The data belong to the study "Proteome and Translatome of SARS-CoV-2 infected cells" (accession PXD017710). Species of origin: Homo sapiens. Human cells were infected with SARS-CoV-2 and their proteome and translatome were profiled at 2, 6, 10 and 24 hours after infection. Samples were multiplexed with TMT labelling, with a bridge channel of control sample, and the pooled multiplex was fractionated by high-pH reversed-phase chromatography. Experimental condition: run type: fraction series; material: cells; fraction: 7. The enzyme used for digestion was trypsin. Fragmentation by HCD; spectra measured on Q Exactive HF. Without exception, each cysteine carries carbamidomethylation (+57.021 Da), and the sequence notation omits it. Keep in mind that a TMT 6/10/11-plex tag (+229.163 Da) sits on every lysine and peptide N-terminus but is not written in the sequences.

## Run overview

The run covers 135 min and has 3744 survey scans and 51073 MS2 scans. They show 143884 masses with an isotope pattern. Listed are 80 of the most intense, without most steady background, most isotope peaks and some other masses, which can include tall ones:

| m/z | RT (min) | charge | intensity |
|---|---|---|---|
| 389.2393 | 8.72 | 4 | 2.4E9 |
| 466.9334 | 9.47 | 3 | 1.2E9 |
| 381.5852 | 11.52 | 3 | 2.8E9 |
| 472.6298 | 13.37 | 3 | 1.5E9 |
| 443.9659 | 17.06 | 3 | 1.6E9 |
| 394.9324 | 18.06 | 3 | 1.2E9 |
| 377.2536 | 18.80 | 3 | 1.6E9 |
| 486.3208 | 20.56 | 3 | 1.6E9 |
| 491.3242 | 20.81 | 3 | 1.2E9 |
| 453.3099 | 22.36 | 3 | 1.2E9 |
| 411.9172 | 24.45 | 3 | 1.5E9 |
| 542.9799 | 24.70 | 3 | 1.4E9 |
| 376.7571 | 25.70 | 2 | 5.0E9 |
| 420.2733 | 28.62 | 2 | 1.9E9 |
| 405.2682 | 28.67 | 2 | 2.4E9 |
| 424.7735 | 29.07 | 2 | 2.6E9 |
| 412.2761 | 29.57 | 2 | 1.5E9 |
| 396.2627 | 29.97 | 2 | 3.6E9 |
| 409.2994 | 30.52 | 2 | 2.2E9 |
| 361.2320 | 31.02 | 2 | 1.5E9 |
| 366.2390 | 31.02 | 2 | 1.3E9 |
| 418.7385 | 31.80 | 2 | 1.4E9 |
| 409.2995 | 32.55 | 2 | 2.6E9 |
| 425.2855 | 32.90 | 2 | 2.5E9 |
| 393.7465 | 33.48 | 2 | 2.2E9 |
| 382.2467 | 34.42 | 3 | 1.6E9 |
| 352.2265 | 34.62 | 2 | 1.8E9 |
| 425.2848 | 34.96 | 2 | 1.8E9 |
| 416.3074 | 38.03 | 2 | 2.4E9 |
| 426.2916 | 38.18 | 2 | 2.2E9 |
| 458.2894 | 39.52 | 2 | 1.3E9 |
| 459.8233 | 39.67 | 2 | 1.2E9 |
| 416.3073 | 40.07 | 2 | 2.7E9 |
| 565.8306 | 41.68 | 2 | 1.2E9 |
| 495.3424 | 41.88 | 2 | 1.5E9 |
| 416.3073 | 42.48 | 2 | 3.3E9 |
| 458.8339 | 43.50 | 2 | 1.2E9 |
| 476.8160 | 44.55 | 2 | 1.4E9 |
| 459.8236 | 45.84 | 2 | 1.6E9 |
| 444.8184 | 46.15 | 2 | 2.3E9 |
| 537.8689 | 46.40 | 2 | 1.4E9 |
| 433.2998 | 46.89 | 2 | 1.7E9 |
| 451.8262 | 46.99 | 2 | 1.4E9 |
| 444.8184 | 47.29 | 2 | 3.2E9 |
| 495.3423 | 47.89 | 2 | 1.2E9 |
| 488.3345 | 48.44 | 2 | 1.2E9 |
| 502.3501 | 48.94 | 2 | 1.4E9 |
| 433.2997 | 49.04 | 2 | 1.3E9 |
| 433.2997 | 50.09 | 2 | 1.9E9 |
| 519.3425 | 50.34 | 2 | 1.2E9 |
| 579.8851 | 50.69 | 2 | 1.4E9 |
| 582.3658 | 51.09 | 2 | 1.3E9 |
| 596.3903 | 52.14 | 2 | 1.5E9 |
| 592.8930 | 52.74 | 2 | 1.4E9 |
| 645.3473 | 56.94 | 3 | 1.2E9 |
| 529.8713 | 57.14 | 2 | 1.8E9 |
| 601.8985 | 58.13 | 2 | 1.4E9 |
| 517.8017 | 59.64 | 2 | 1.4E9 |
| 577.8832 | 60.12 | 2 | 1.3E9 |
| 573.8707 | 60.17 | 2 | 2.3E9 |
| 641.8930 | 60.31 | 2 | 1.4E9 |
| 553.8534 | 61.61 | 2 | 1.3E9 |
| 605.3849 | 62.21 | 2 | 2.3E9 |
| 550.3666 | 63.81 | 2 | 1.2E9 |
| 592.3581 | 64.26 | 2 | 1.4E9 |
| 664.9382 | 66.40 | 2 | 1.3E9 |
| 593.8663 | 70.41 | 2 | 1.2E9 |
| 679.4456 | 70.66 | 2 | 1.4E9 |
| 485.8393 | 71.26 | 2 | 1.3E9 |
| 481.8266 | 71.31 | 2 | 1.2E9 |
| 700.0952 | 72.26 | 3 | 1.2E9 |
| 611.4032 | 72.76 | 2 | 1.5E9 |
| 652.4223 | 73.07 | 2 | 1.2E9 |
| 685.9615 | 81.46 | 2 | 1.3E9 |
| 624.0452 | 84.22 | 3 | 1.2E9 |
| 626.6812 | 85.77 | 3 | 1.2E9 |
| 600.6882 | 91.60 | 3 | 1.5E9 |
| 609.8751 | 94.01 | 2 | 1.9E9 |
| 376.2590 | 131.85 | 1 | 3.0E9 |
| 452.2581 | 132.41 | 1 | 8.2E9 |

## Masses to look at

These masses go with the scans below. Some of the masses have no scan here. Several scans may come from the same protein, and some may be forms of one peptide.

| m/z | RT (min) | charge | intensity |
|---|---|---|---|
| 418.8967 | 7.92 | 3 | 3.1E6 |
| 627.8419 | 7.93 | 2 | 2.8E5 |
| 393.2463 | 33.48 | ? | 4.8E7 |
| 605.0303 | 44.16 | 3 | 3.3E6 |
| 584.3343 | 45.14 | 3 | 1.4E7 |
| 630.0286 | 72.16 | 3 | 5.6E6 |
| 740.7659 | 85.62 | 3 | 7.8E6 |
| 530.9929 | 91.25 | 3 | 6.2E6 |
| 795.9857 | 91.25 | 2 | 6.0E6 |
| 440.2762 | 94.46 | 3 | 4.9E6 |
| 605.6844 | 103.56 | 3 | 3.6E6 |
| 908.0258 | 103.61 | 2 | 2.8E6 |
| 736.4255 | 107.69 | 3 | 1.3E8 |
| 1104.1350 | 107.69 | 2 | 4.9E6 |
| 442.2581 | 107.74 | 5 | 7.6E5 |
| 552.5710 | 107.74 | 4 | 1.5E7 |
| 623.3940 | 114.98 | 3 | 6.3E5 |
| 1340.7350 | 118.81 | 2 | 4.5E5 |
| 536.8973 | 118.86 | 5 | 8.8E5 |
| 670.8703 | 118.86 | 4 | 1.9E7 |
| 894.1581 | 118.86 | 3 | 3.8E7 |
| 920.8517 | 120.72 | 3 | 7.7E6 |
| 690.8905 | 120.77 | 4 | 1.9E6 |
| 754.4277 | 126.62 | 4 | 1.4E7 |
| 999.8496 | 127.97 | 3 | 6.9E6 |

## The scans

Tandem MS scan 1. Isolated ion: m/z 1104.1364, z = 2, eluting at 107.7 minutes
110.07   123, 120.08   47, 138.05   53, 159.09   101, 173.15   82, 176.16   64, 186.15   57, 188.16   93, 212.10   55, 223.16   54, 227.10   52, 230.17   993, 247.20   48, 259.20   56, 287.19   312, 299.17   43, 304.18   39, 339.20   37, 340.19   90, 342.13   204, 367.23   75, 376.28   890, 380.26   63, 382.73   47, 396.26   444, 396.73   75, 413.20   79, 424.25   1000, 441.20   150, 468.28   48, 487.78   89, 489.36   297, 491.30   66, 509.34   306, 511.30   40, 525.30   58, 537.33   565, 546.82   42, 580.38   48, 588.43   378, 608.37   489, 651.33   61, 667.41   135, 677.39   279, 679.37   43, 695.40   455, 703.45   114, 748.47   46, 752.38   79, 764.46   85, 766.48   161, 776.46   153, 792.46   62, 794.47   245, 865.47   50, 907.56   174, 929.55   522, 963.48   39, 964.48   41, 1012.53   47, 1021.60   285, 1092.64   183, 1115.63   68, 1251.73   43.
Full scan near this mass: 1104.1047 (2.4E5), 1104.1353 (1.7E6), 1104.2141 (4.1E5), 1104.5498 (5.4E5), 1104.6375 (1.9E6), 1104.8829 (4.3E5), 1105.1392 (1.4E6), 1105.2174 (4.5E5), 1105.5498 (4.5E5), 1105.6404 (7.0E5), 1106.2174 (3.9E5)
Best match: GHIASVLNAWPEDVIK
Confidence: confident
Runners-up: none
Ions assigned: 110.07 = immonium H; 159.09 = immonium W; 227.10 = internal PE; 230.17 = intact tag; 259.20 = a1; 287.19 = b1; 299.17 = internal LNA; 342.13 = internal PED; 376.28 = y1; 396.26 = a2; 424.25 = b2; 441.20 = internal PEDV; 489.36 = y2; 509.34 = a3; 511.30 = b8(2+); 537.33 = b3; 546.82 = b9(2+); 580.38 = a4; 588.43 = y3; 608.37 = b4; 667.41 = a5; 677.39 = b5-H2O; 695.40 = b5; 703.45 = y4; 766.48 = a6; 776.46 = b6-H2O; 794.47 = b6; 907.56 = b7; 929.55 = y6; 1021.60 = b8; 1092.64 = b9; 1115.63 = y7

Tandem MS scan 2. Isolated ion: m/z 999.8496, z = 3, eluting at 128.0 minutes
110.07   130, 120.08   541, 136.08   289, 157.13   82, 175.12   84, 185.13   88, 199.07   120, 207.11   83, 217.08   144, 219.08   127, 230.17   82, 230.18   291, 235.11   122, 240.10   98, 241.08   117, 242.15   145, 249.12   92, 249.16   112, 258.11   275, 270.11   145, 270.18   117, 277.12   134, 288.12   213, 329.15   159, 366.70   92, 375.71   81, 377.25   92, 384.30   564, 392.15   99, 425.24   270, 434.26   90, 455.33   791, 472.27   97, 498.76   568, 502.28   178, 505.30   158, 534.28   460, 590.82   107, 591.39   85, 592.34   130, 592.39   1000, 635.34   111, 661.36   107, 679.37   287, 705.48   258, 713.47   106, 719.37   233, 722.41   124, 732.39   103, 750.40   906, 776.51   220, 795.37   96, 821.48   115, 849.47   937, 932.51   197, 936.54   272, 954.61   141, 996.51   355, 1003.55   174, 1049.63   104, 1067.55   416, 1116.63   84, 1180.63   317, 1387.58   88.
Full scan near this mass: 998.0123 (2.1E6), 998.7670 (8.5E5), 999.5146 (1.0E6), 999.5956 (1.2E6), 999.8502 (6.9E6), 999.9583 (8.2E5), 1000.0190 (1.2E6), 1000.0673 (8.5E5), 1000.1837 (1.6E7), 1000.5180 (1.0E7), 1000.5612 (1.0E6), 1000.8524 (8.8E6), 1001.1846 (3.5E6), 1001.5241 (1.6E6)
Best match: NQYCTFNDDIQGTASVAVAGLLAALR
Confidence: fairly confident
Runners-up: none
Ions assigned: 120.08 = immonium F; 136.08 = immonium Y; 175.12 = y1; 230.17 = intact tag; 472.27 = b2; 635.34 = b3; 713.47 = y7; 795.37 = b4; 954.61 = y10; 1387.58 = b9

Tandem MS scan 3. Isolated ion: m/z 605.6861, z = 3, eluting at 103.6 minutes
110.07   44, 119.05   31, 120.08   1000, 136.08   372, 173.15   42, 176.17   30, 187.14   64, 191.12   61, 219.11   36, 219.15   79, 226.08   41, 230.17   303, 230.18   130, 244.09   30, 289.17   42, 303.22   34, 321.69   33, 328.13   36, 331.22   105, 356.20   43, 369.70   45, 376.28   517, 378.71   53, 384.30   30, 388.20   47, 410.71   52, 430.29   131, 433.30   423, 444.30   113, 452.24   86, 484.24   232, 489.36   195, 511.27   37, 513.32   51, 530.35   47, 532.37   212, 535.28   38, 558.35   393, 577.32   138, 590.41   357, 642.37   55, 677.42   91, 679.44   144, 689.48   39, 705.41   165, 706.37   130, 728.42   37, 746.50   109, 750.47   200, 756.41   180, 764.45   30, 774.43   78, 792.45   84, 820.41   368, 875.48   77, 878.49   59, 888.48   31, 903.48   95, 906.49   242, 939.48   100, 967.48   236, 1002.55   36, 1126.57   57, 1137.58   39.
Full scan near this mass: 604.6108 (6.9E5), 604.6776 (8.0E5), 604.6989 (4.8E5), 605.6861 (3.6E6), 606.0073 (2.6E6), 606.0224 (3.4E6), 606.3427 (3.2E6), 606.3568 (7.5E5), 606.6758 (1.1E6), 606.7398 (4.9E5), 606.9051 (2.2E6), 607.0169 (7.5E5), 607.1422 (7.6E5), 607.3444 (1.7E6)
Best match: TLNFSNYGVTLK
Confidence: confident
Runners-up: none
Ions assigned: 120.08 = immonium F; 136.08 = immonium Y; 230.17 = intact tag; 303.22 = a1; 331.22 = b1; 376.28 = y1; 444.30 = b2; 489.36 = y2; 530.35 = a3; 558.35 = b3; 590.41 = y3; 677.42 = a4; 689.48 = y4; 705.41 = b4; 746.50 = y5; 764.45 = a5; 774.43 = b5-H2O; 792.45 = b5; 878.49 = a6; 888.48 = b6-H2O; 906.49 = b6; 1126.57 = b8

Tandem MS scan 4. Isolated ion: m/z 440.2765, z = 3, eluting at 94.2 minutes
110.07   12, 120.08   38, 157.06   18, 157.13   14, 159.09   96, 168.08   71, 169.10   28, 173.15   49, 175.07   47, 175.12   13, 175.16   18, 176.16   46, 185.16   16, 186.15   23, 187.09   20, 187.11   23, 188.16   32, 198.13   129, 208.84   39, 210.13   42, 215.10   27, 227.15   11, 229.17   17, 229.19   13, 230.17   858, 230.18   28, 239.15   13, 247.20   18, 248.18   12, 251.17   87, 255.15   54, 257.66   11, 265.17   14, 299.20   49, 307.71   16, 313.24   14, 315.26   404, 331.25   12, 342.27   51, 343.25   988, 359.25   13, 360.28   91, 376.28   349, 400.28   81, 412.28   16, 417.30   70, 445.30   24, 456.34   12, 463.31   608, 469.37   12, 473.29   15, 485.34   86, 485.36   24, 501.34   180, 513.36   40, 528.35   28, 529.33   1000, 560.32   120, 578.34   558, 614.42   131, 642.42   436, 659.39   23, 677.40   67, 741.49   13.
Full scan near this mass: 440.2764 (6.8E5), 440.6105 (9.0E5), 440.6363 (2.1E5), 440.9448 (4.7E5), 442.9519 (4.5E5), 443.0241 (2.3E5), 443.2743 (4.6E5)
Best match: IWLVDSK
Confidence: confident
Runners-up: none
Ions assigned: 159.09 = immonium W; 187.11 = internal VD-CO; 215.10 = internal VD; 230.17 = intact tag; 315.26 = a1; 343.25 = b1; 359.25 = y1-NH3; 376.28 = y1; 445.30 = y2-H2O; 463.31 = y2; 501.34 = a2; 529.33 = b2; 560.32 = y3-H2O; 578.34 = y3; 614.42 = a3; 642.42 = b3; 659.39 = y4-H2O; 677.40 = y4; 741.49 = b4

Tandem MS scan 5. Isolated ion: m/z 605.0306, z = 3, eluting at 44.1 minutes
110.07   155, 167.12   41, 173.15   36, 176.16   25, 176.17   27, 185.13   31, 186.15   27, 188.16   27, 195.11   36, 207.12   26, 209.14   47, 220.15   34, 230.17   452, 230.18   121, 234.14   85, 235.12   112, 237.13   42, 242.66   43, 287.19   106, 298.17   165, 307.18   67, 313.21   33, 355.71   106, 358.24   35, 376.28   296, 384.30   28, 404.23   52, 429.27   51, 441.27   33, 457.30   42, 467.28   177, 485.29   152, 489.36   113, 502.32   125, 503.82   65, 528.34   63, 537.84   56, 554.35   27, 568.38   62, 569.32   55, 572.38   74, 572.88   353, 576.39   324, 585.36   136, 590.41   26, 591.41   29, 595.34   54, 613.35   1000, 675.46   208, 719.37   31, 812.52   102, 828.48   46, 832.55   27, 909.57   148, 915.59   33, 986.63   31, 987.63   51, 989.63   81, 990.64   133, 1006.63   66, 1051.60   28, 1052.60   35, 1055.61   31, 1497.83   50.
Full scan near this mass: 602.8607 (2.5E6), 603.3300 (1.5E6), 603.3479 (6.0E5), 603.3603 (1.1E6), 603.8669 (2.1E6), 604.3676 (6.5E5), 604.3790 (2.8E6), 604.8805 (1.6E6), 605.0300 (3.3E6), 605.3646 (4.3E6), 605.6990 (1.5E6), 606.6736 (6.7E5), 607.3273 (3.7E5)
Best match: GPTQPPPPHVSIK
Confidence: confident
Runners-up: none
Ions assigned: 110.07 = immonium H; 167.12 = internal PP-CO; 195.11 = internal PP; 207.12 = internal PH-CO; 209.14 = internal HV-CO; 230.17 = intact tag; 235.12 = internal PH; 237.13 = internal HV; 287.19 = b1; 376.28 = y1; 457.30 = a3; 467.28 = b3-H2O; 485.29 = b3; 489.36 = y2; 503.82 = y7(2+); 576.39 = y3; 585.36 = a4; 595.34 = b4-H2O; 613.35 = b4; 675.46 = y4; 812.52 = y5; 909.57 = y6; 1006.63 = y7

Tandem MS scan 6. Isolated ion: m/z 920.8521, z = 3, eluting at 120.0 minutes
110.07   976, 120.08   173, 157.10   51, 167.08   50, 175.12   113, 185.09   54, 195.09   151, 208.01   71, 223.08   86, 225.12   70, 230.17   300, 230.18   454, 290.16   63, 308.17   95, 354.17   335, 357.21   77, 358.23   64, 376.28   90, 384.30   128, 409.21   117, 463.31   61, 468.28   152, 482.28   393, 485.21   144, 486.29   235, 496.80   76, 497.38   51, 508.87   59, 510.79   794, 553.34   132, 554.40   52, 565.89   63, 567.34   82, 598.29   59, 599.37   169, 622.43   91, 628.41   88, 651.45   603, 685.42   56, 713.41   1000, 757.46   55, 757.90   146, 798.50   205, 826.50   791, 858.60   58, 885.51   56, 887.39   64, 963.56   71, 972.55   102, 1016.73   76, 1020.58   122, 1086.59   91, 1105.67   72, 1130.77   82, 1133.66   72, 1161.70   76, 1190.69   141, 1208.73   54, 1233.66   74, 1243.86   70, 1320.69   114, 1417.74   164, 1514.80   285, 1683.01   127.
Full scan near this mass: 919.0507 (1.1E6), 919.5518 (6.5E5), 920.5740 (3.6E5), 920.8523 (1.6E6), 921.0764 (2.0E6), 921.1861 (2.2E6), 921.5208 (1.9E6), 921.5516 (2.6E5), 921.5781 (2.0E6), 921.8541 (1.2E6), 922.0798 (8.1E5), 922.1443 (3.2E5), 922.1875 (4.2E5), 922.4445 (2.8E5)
Best match: QQLNIHGLLPPSFNSQEIQVLR
Confidence: confident
Runners-up: none
Ions assigned: 110.07 = immonium H; 120.08 = immonium F; 157.10 = internal PS-CO; 167.08 = internal PS-H2O; 175.12 = y1; 185.09 = internal PS; 195.09 = internal HG; 230.17 = intact tag; 308.17 = internal IHG; 358.23 = b1; 482.28 = b6(2+); 486.29 = b2; 510.79 = b7(2+); 567.34 = b8(2+); 599.37 = b3; 628.41 = y5; 685.42 = a4; 713.41 = b4; 757.46 = y6; 757.90 = y13(2+); 798.50 = a5; 826.50 = b5; 885.51 = y7; 963.56 = b6; 972.55 = y8; 1020.58 = b7; 1086.59 = y9; 1105.67 = a8; 1133.66 = b8; 1233.66 = y10; 1320.69 = y11; 1417.74 = y12; 1514.80 = y13

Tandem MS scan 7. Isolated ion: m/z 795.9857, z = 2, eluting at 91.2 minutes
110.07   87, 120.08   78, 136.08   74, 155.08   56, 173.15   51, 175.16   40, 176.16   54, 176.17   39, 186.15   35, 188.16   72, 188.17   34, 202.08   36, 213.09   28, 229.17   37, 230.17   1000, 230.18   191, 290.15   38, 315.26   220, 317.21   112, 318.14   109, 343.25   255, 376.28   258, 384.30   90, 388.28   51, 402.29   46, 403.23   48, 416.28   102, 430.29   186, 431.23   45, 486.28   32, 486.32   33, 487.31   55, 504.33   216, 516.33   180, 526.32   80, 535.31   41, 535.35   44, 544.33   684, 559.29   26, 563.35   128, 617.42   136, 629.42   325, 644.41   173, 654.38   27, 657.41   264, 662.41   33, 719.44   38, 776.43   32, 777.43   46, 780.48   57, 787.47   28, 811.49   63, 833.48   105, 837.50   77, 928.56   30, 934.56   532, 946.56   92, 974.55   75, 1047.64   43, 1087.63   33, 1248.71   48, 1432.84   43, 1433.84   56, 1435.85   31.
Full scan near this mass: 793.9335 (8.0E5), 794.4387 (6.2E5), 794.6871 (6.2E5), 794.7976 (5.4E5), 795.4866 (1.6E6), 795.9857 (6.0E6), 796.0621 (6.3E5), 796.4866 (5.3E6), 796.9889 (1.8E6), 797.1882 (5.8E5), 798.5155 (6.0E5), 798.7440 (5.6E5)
Best match: LSNLPGYLQK
Confidence: confident
Runners-up: none
Ions assigned: 136.08 = immonium Y; 155.08 = internal PG; 202.08 = internal SN; 230.17 = intact tag; 315.26 = a1; 318.14 = internal PGY; 343.25 = b1; 376.28 = y1; 402.29 = a2; 430.29 = b2; 431.23 = internal LPGY; 486.32 = y2-H2O; 487.31 = y2-NH3; 504.33 = y2; 516.33 = a3; 526.32 = b3-H2O; 544.33 = b3; 559.29 = internal PGYLQ; 617.42 = y3; 629.42 = a4; 657.41 = b4; 780.48 = y4; 787.47 = prec-NH3(2+); 811.49 = b6; 837.50 = y5; 934.56 = y6; 946.56 = a7; 974.55 = b7; 1047.64 = y7; 1087.63 = b8; 1248.71 = y9

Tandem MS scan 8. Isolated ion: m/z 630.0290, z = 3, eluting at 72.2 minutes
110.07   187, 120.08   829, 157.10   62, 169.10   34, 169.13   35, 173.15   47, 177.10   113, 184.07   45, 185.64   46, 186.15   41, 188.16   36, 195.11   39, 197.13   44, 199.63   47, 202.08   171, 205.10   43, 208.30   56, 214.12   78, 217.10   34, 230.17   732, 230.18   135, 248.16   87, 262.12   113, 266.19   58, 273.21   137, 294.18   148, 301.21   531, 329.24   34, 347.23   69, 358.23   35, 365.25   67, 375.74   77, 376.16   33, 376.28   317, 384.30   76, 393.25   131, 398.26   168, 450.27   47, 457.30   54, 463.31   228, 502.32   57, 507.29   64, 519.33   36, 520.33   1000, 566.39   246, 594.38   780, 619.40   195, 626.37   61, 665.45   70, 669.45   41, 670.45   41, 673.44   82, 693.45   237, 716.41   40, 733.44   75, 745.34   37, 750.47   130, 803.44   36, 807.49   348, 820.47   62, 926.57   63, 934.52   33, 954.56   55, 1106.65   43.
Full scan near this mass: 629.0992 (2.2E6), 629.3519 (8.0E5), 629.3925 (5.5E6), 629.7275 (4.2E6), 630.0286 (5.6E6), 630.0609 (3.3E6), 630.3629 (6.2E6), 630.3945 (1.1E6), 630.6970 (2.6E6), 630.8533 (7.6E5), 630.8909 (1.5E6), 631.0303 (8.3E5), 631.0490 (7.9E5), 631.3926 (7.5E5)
Best match: APPVVGGFNSNVGSK
Confidence: confident
Runners-up: none
Ions assigned: 120.08 = immonium F; 157.10 = internal VG; 169.13 = internal PV-CO; 177.10 = internal GF-CO; 184.07 = internal NS-H2O; 195.11 = internal PP; 197.13 = internal PV; 202.08 = internal NS; 205.10 = internal GF; 214.12 = internal NV; 230.17 = intact tag; 262.12 = internal FN; 273.21 = a1; 294.18 = internal PPV; 301.21 = b1; 376.16 = internal GGFN; 376.28 = y1; 393.25 = internal PPVV; 398.26 = b2; 450.27 = internal PPVVG; 463.31 = y2; 502.32 = y3-H2O; 507.29 = internal PPVVGG; 520.33 = y3; 566.39 = a4; 594.38 = b4; 619.40 = y4; 665.45 = a5; 693.45 = b5; 716.41 = y5-NH3; 733.44 = y5; 750.47 = b6; 803.44 = y6-NH3; 807.49 = b7; 820.47 = y6; 926.57 = a8; 934.52 = y7; 954.56 = b8

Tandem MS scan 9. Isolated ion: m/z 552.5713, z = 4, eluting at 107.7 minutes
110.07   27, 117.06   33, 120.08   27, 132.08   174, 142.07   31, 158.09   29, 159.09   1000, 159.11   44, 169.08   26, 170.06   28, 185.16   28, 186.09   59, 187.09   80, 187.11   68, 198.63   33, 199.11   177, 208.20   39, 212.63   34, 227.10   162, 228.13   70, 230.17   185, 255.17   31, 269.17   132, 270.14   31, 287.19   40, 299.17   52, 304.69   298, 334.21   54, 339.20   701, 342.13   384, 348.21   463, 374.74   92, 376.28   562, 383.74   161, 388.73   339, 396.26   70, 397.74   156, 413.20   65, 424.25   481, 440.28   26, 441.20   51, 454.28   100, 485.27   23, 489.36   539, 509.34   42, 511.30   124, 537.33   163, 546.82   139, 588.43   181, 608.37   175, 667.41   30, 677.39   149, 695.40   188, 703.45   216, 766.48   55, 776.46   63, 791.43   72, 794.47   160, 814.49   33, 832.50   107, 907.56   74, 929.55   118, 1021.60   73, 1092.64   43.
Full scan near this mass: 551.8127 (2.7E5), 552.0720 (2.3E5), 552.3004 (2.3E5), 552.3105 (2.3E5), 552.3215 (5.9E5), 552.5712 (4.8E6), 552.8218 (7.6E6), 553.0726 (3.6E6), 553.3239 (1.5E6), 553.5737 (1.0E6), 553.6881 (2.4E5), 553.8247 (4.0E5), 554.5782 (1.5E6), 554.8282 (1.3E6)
Same neutral mass as scan 1, at another charge and at about the same time. Recurring here: that scan's b8(2+), b9, b9(2+), y1, y2, y3, y4 and y6.
Best match: GHIASVLNAWPEDVIK
Confidence: confident
Runners-up: none
Ions assigned: 110.07 = immonium H; 158.09 = internal NA-CO; 159.09 = immonium W; 159.11 = internal SV-CO; 186.09 = internal NA; 187.11 = internal SV; 199.11 = internal PE-CO; 212.63 = b2(2+); 227.10 = internal PE; 228.13 = internal LN; 230.17 = intact tag; 269.17 = b3(2+); 287.19 = b1; 299.17 = internal LNA; 304.69 = b4(2+); 339.20 = b5-H2O(2+); 342.13 = internal PED; 348.21 = b5(2+); 376.28 = y1; 388.73 = b6-H2O(2+); 396.26 = a2; 397.74 = b6(2+); 424.25 = b2; 441.20 = internal PEDV; 454.28 = b7(2+); 489.36 = y2; 509.34 = a3; 511.30 = b8(2+); 537.33 = b3; 546.82 = b9(2+); 588.43 = y3; 608.37 = b4; 667.41 = a5; 677.39 = b5-H2O; 695.40 = b5; 703.45 = y4; 766.48 = a6; 776.46 = b6-H2O; 794.47 = b6; 814.49 = y5-H2O; 832.50 = y5; 907.56 = b7; 929.55 = y6; 1021.60 = b8; 1092.64 = b9

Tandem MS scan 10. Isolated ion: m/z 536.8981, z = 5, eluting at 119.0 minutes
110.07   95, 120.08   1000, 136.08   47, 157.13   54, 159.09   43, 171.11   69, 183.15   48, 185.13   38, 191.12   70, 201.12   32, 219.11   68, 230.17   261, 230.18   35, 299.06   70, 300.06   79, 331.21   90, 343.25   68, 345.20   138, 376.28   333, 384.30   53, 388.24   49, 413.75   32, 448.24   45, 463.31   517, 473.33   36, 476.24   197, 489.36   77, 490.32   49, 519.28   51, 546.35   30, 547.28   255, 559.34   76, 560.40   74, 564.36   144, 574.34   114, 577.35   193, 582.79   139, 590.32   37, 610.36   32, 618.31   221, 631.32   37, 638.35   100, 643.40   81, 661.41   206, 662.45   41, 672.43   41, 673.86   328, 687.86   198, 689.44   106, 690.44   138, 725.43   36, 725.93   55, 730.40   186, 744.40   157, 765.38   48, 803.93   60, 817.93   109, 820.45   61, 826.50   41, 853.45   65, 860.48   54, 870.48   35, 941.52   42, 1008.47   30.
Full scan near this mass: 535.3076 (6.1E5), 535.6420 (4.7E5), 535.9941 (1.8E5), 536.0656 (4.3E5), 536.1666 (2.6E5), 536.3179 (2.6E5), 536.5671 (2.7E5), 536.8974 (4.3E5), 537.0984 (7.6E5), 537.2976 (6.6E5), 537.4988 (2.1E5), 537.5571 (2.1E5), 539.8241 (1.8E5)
Best match: DMAAFNERPIIFALSNPTSK
Confidence: confident
Runners-up: none
Ions assigned: 120.08 = immonium F; 157.13 = internal AL-CO; 185.13 = internal AL; 191.12 = internal AF-CO; 201.12 = internal LS; 219.11 = internal AF; 230.17 = intact tag; 331.21 = y4(2+); 345.20 = b1; 376.28 = y1; 448.24 = a2; 463.31 = y2; 476.24 = b2; 519.28 = a3; 546.35 = y3-H2O; 547.28 = b3; 564.36 = y3; 582.79 = b8(2+); 590.32 = a4; 618.31 = b4; 631.32 = b9(2+); 643.40 = y4-H2O; 661.41 = y4; 687.86 = b10(2+); 744.40 = b11(2+); 765.38 = b5; 817.93 = b12(2+); 853.45 = b13(2+); 1008.47 = b7
Probable co-eluting peptide: IFSIIAEGEMHEAIK (4+), giving 489.36 = y2; 490.32 = b2; 560.40 = y3; 577.35 = b3; 689.44 = y4; 690.44 = b4; 826.50 = y5

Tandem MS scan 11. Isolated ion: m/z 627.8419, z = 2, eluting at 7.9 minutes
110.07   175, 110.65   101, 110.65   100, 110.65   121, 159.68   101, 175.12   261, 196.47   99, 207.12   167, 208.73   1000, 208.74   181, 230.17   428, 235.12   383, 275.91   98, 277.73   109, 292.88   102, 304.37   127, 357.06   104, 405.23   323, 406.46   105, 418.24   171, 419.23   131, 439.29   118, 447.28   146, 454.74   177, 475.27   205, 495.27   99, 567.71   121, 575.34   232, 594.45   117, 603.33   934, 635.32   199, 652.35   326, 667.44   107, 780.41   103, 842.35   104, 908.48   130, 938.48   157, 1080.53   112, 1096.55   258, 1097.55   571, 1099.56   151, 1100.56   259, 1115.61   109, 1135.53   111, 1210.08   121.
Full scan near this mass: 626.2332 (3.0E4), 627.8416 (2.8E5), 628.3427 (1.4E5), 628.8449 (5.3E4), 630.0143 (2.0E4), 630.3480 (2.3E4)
Best match: SGTQPHAATR
Confidence: confident
Runners-up: none
Ions assigned: 110.07 = immonium H; 175.12 = y1; 230.17 = intact tag; 418.24 = y4; 419.23 = b6(2+); 447.28 = a3; 454.74 = b7(2+); 475.27 = b3; 575.34 = a4; 603.33 = b4; 635.32 = y6-NH3; 652.35 = y6; 780.41 = y7; 908.48 = b7; 938.48 = y9

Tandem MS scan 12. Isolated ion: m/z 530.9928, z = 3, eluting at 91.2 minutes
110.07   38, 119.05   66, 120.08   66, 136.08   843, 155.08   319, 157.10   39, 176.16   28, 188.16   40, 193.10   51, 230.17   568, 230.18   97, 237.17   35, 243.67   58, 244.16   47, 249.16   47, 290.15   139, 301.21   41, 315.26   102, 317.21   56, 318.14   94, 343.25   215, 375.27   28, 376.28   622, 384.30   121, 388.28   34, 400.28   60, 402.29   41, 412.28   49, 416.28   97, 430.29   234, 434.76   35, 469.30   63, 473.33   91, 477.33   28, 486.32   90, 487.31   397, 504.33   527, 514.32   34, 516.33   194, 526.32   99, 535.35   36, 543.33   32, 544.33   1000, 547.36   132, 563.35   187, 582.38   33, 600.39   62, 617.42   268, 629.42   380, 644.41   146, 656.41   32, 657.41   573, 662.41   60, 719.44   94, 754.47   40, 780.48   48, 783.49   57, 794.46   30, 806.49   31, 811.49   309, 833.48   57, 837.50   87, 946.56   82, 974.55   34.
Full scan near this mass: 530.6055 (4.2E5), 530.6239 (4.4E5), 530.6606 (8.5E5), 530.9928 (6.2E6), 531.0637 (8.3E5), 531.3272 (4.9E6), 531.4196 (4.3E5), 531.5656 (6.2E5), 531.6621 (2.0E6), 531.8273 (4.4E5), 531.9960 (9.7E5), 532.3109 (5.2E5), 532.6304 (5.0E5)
The same neutral mass as scan 7, in a different charge state and at about the same time. The peaks in common include that scan's b4, b6, b7, y1, y2, y3, y4 and y5.
Best match: LSNLPGYLQK
Confidence: confident
Runners-up: none
Ions assigned: 136.08 = immonium Y; 155.08 = internal PG; 230.17 = intact tag; 244.16 = y2-NH3(2+); 315.26 = a1; 318.14 = internal PGY; 343.25 = b1; 376.28 = y1; 402.29 = a2; 412.28 = b2-H2O; 430.29 = b2; 486.32 = y2-H2O; 487.31 = y2-NH3; 504.33 = y2; 516.33 = a3; 526.32 = b3-H2O; 544.33 = b3; 600.39 = y3-NH3; 617.42 = y3; 629.42 = a4; 657.41 = b4; 754.47 = b5; 780.48 = y4; 783.49 = a6; 794.46 = b6-NH3; 811.49 = b6; 837.50 = y5; 946.56 = a7; 974.55 = b7

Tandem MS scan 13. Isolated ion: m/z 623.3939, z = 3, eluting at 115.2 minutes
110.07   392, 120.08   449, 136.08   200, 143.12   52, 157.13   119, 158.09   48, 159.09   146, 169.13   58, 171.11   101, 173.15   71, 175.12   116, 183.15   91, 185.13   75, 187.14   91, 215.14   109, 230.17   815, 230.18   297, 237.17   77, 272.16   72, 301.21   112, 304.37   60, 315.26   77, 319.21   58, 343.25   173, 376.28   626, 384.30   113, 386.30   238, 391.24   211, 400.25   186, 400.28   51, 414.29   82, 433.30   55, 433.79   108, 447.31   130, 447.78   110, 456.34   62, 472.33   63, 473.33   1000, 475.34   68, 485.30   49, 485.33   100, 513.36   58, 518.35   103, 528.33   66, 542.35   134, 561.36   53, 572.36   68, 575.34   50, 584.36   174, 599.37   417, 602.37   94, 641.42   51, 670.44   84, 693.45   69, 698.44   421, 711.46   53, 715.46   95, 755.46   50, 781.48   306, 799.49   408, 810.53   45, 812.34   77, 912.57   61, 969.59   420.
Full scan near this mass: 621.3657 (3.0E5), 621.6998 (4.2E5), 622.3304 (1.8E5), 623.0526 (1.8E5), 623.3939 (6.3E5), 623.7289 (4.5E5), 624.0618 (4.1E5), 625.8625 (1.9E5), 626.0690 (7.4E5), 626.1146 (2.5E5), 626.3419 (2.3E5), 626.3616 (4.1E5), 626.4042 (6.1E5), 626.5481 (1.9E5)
Best match: ALAGGVTLGLAIEPK
Confidence: confident
Runners-up: none
Ions assigned: 143.12 = internal LG-CO; 157.13 = internal LA-CO; 171.11 = internal LG; 185.13 = internal LA; 187.14 = internal TL-CO; 215.14 = internal TL; 230.17 = intact tag; 237.17 = y2(2+); 272.16 = internal TLG; 301.21 = b1; 376.28 = y1; 386.30 = a2; 414.29 = b2; 473.33 = y2; 485.33 = b3; 542.35 = b4; 584.36 = y3-H2O; 599.37 = b5; 602.37 = y3; 670.44 = a6; 698.44 = b6; 715.46 = y4; 781.48 = b7-H2O; 799.49 = b7; 912.57 = b8; 969.59 = b9

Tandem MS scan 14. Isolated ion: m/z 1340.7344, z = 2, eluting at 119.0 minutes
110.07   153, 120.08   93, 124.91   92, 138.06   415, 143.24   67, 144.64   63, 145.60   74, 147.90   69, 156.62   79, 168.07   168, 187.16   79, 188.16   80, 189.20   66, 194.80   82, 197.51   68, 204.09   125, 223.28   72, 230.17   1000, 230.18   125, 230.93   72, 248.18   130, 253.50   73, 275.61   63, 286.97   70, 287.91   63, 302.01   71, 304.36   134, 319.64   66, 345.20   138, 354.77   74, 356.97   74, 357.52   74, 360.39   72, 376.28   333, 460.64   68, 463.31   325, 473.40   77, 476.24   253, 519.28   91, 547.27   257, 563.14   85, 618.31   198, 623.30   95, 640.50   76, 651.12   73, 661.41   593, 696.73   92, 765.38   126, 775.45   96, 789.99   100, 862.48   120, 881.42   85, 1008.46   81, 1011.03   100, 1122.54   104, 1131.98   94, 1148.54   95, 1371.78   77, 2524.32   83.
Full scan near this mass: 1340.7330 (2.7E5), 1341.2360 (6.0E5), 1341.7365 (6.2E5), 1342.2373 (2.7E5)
Same neutral mass as scan 10, at another charge and at about the same time. The peaks in common include scan 10's b2, b3, b4, b5, b7, y1, y2 and y4.
Best match: DMAAFNERPIIFALSNPTSK
Confidence: confident
Runners-up: none
Ions assigned: 120.08 = immonium F; 230.17 = intact tag; 345.20 = b1; 376.28 = y1; 463.31 = y2; 476.24 = b2; 519.28 = a3; 547.27 = b3; 618.31 = b4; 661.41 = y4; 765.38 = b5; 775.45 = y5; 862.48 = y6; 1008.46 = b7

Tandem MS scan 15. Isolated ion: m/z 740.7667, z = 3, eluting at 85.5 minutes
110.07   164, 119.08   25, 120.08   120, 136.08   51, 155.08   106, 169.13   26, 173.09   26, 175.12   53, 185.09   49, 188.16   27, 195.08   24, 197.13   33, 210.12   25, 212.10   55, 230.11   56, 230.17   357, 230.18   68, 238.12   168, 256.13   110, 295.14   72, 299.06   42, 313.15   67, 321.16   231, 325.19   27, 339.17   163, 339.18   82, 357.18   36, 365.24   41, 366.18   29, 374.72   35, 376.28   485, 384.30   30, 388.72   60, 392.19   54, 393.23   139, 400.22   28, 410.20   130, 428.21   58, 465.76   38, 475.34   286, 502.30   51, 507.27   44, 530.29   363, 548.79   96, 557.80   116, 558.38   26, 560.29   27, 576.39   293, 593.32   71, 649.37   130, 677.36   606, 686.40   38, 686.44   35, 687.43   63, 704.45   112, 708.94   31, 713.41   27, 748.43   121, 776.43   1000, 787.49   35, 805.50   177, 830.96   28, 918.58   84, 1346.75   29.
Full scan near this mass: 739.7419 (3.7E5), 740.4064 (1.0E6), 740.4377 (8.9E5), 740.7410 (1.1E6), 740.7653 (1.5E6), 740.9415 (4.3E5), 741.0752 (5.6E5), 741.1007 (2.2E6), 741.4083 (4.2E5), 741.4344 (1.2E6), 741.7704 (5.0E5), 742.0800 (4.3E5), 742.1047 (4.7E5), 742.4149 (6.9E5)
Best match: YHFVPGTTAVLTQTVK
Confidence: confident
Runners-up: none
Ions assigned: 110.07 = immonium H; 120.08 = immonium F; 136.08 = immonium Y; 155.08 = internal PG; 169.13 = internal VP-CO; 173.09 = internal TA; 197.13 = internal VP; 212.10 = internal TQ-H2O; 230.11 = internal TQ; 230.17 = intact tag; 238.12 = internal PGT-H2O; 256.13 = internal PGT; 339.18 = b3(2+); 357.18 = internal PGTT; 365.24 = a1; 376.28 = y1; 388.72 = b4(2+); 393.23 = b1; 428.21 = internal PGTTA; 465.76 = b6(2+); 475.34 = y2; 502.30 = a2; 507.27 = b7-H2O(2+); 530.29 = b2; 557.80 = b8-H2O(2+); 558.38 = y3-H2O; 576.39 = y3; 593.32 = b9-H2O(2+); 649.37 = a3; 677.36 = b3; 686.44 = y4-H2O; 687.43 = y4-NH3; 704.45 = y4; 748.43 = a4; 776.43 = b4; 787.49 = y5-H2O; 805.50 = y5; 918.58 = y6

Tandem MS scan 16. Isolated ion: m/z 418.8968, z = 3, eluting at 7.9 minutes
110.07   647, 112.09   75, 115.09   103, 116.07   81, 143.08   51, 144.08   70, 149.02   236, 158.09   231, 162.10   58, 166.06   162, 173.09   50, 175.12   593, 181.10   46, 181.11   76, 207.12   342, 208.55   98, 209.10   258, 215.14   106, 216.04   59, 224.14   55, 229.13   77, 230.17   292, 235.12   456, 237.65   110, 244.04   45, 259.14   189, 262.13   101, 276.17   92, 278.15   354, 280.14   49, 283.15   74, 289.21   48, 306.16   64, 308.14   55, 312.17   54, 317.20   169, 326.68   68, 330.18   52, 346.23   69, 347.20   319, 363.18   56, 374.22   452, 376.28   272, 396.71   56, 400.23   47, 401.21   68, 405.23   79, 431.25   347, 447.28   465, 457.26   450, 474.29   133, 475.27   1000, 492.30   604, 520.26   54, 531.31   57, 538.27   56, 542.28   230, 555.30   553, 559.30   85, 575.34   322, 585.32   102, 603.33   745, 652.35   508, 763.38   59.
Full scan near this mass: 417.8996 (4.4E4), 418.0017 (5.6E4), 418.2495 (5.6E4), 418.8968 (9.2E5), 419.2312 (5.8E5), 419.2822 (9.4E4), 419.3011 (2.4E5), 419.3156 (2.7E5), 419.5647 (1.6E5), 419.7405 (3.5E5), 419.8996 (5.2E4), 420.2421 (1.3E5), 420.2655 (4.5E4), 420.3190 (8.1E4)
Same neutral mass as scan 11, at another charge and at about the same time. The peaks in common include that scan's b3, b4, y1 and y6.
Best match: SGTQPHAATR
Confidence: confident
Runners-up: none
Ions assigned: 110.07 = immonium H; 112.09 = immonium R-NH3; 115.09 = internal AA-CO; 143.08 = internal AA; 158.09 = y1-NH3; 173.09 = internal AT; 175.12 = y1; 181.11 = internal HA-CO; 207.12 = internal PH-CO; 209.10 = internal HA; 230.17 = intact tag; 235.12 = internal PH; 259.14 = y2-NH3; 276.17 = y2; 278.15 = y5(2+); 280.14 = internal HAA; 289.21 = a1; 306.16 = internal PHA; 317.20 = b1; 326.68 = y6(2+); 330.18 = y3-NH3; 346.23 = a2; 347.20 = y3; 363.18 = internal QPH; 374.22 = b2; 400.23 = y4-H2O; 401.21 = y4-NH3; 447.28 = a3; 457.26 = b3-H2O; 475.27 = b3; 538.27 = y5-NH3; 555.30 = y5; 575.34 = a4; 585.32 = b4-H2O; 603.33 = b4; 652.35 = y6; 763.38 = y7-NH3

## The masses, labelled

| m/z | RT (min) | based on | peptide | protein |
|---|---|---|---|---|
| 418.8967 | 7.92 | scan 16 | SGTQPHAATR | RREB1 |
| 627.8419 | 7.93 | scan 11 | SGTQPHAATR | RREB1 |
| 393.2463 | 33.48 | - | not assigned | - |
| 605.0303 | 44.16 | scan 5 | GPTQPPPPHVSIK | RREB1 |
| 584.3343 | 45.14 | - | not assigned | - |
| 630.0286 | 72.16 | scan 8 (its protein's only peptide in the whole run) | APPVVGGFNSNVGSK | GLCE (rests on one peptide) |
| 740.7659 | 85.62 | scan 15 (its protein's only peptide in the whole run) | YHFVPGTTAVLTQTVK | PSMB10 (rests on one peptide) |
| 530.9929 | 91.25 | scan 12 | LSNLPGYLQK | MACC1 |
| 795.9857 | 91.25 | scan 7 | LSNLPGYLQK | MACC1 |
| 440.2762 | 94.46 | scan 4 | IWLVDSK | ME1 |
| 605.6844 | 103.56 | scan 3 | TLNFSNYGVTLK | MACC1 |
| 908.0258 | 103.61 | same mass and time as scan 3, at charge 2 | TLNFSNYGVTLK | MACC1 |
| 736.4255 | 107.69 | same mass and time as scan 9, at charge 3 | GHIASVLNAWPEDVIK | ME1 |
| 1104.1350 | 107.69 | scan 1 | GHIASVLNAWPEDVIK | ME1 |
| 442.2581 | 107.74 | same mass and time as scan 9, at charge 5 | GHIASVLNAWPEDVIK | ME1 |
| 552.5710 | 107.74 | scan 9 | GHIASVLNAWPEDVIK | ME1 |
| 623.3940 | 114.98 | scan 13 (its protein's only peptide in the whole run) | ALAGGVTLGLAIEPK | AFAP1 (rests on one peptide) |
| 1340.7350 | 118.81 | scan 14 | DMAAFNERPIIFALSNPTSK | ME1 |
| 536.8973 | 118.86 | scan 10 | DMAAFNERPIIFALSNPTSK | ME1 |
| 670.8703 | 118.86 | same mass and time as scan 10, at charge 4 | DMAAFNERPIIFALSNPTSK | ME1 |
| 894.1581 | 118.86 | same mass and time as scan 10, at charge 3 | DMAAFNERPIIFALSNPTSK | ME1 |
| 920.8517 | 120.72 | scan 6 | QQLNIHGLLPPSFNSQEIQVLR | ME1 |
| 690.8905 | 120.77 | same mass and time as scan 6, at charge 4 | QQLNIHGLLPPSFNSQEIQVLR | ME1 |
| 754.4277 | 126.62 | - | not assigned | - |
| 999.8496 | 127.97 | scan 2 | NQYCTFNDDIQGTASVAVAGLLAALR | ME1 |

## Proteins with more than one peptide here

- Scans 1, 2, 4, 6, 9, 10 and 14: 5 peptides of NADP-dependent malic enzyme (ME1, P48163). These scans cover residues 36-57, 131-146, 261-286, 331-337 and 393-412 of its 572 residues.
- Scans 3, 7 and 12: 2 peptides of Metastasis-associated in colon cancer protein 1 (MACC1, Q6ZN28). These scans cover residues 514-523 and 547-558 of its 852 residues.
- Scans 5, 11 and 16: 2 peptides of Ras-responsive element-binding protein 1 (RREB1, Q92766). These scans cover residues 567-576 and 873-885 of its 1687 residues.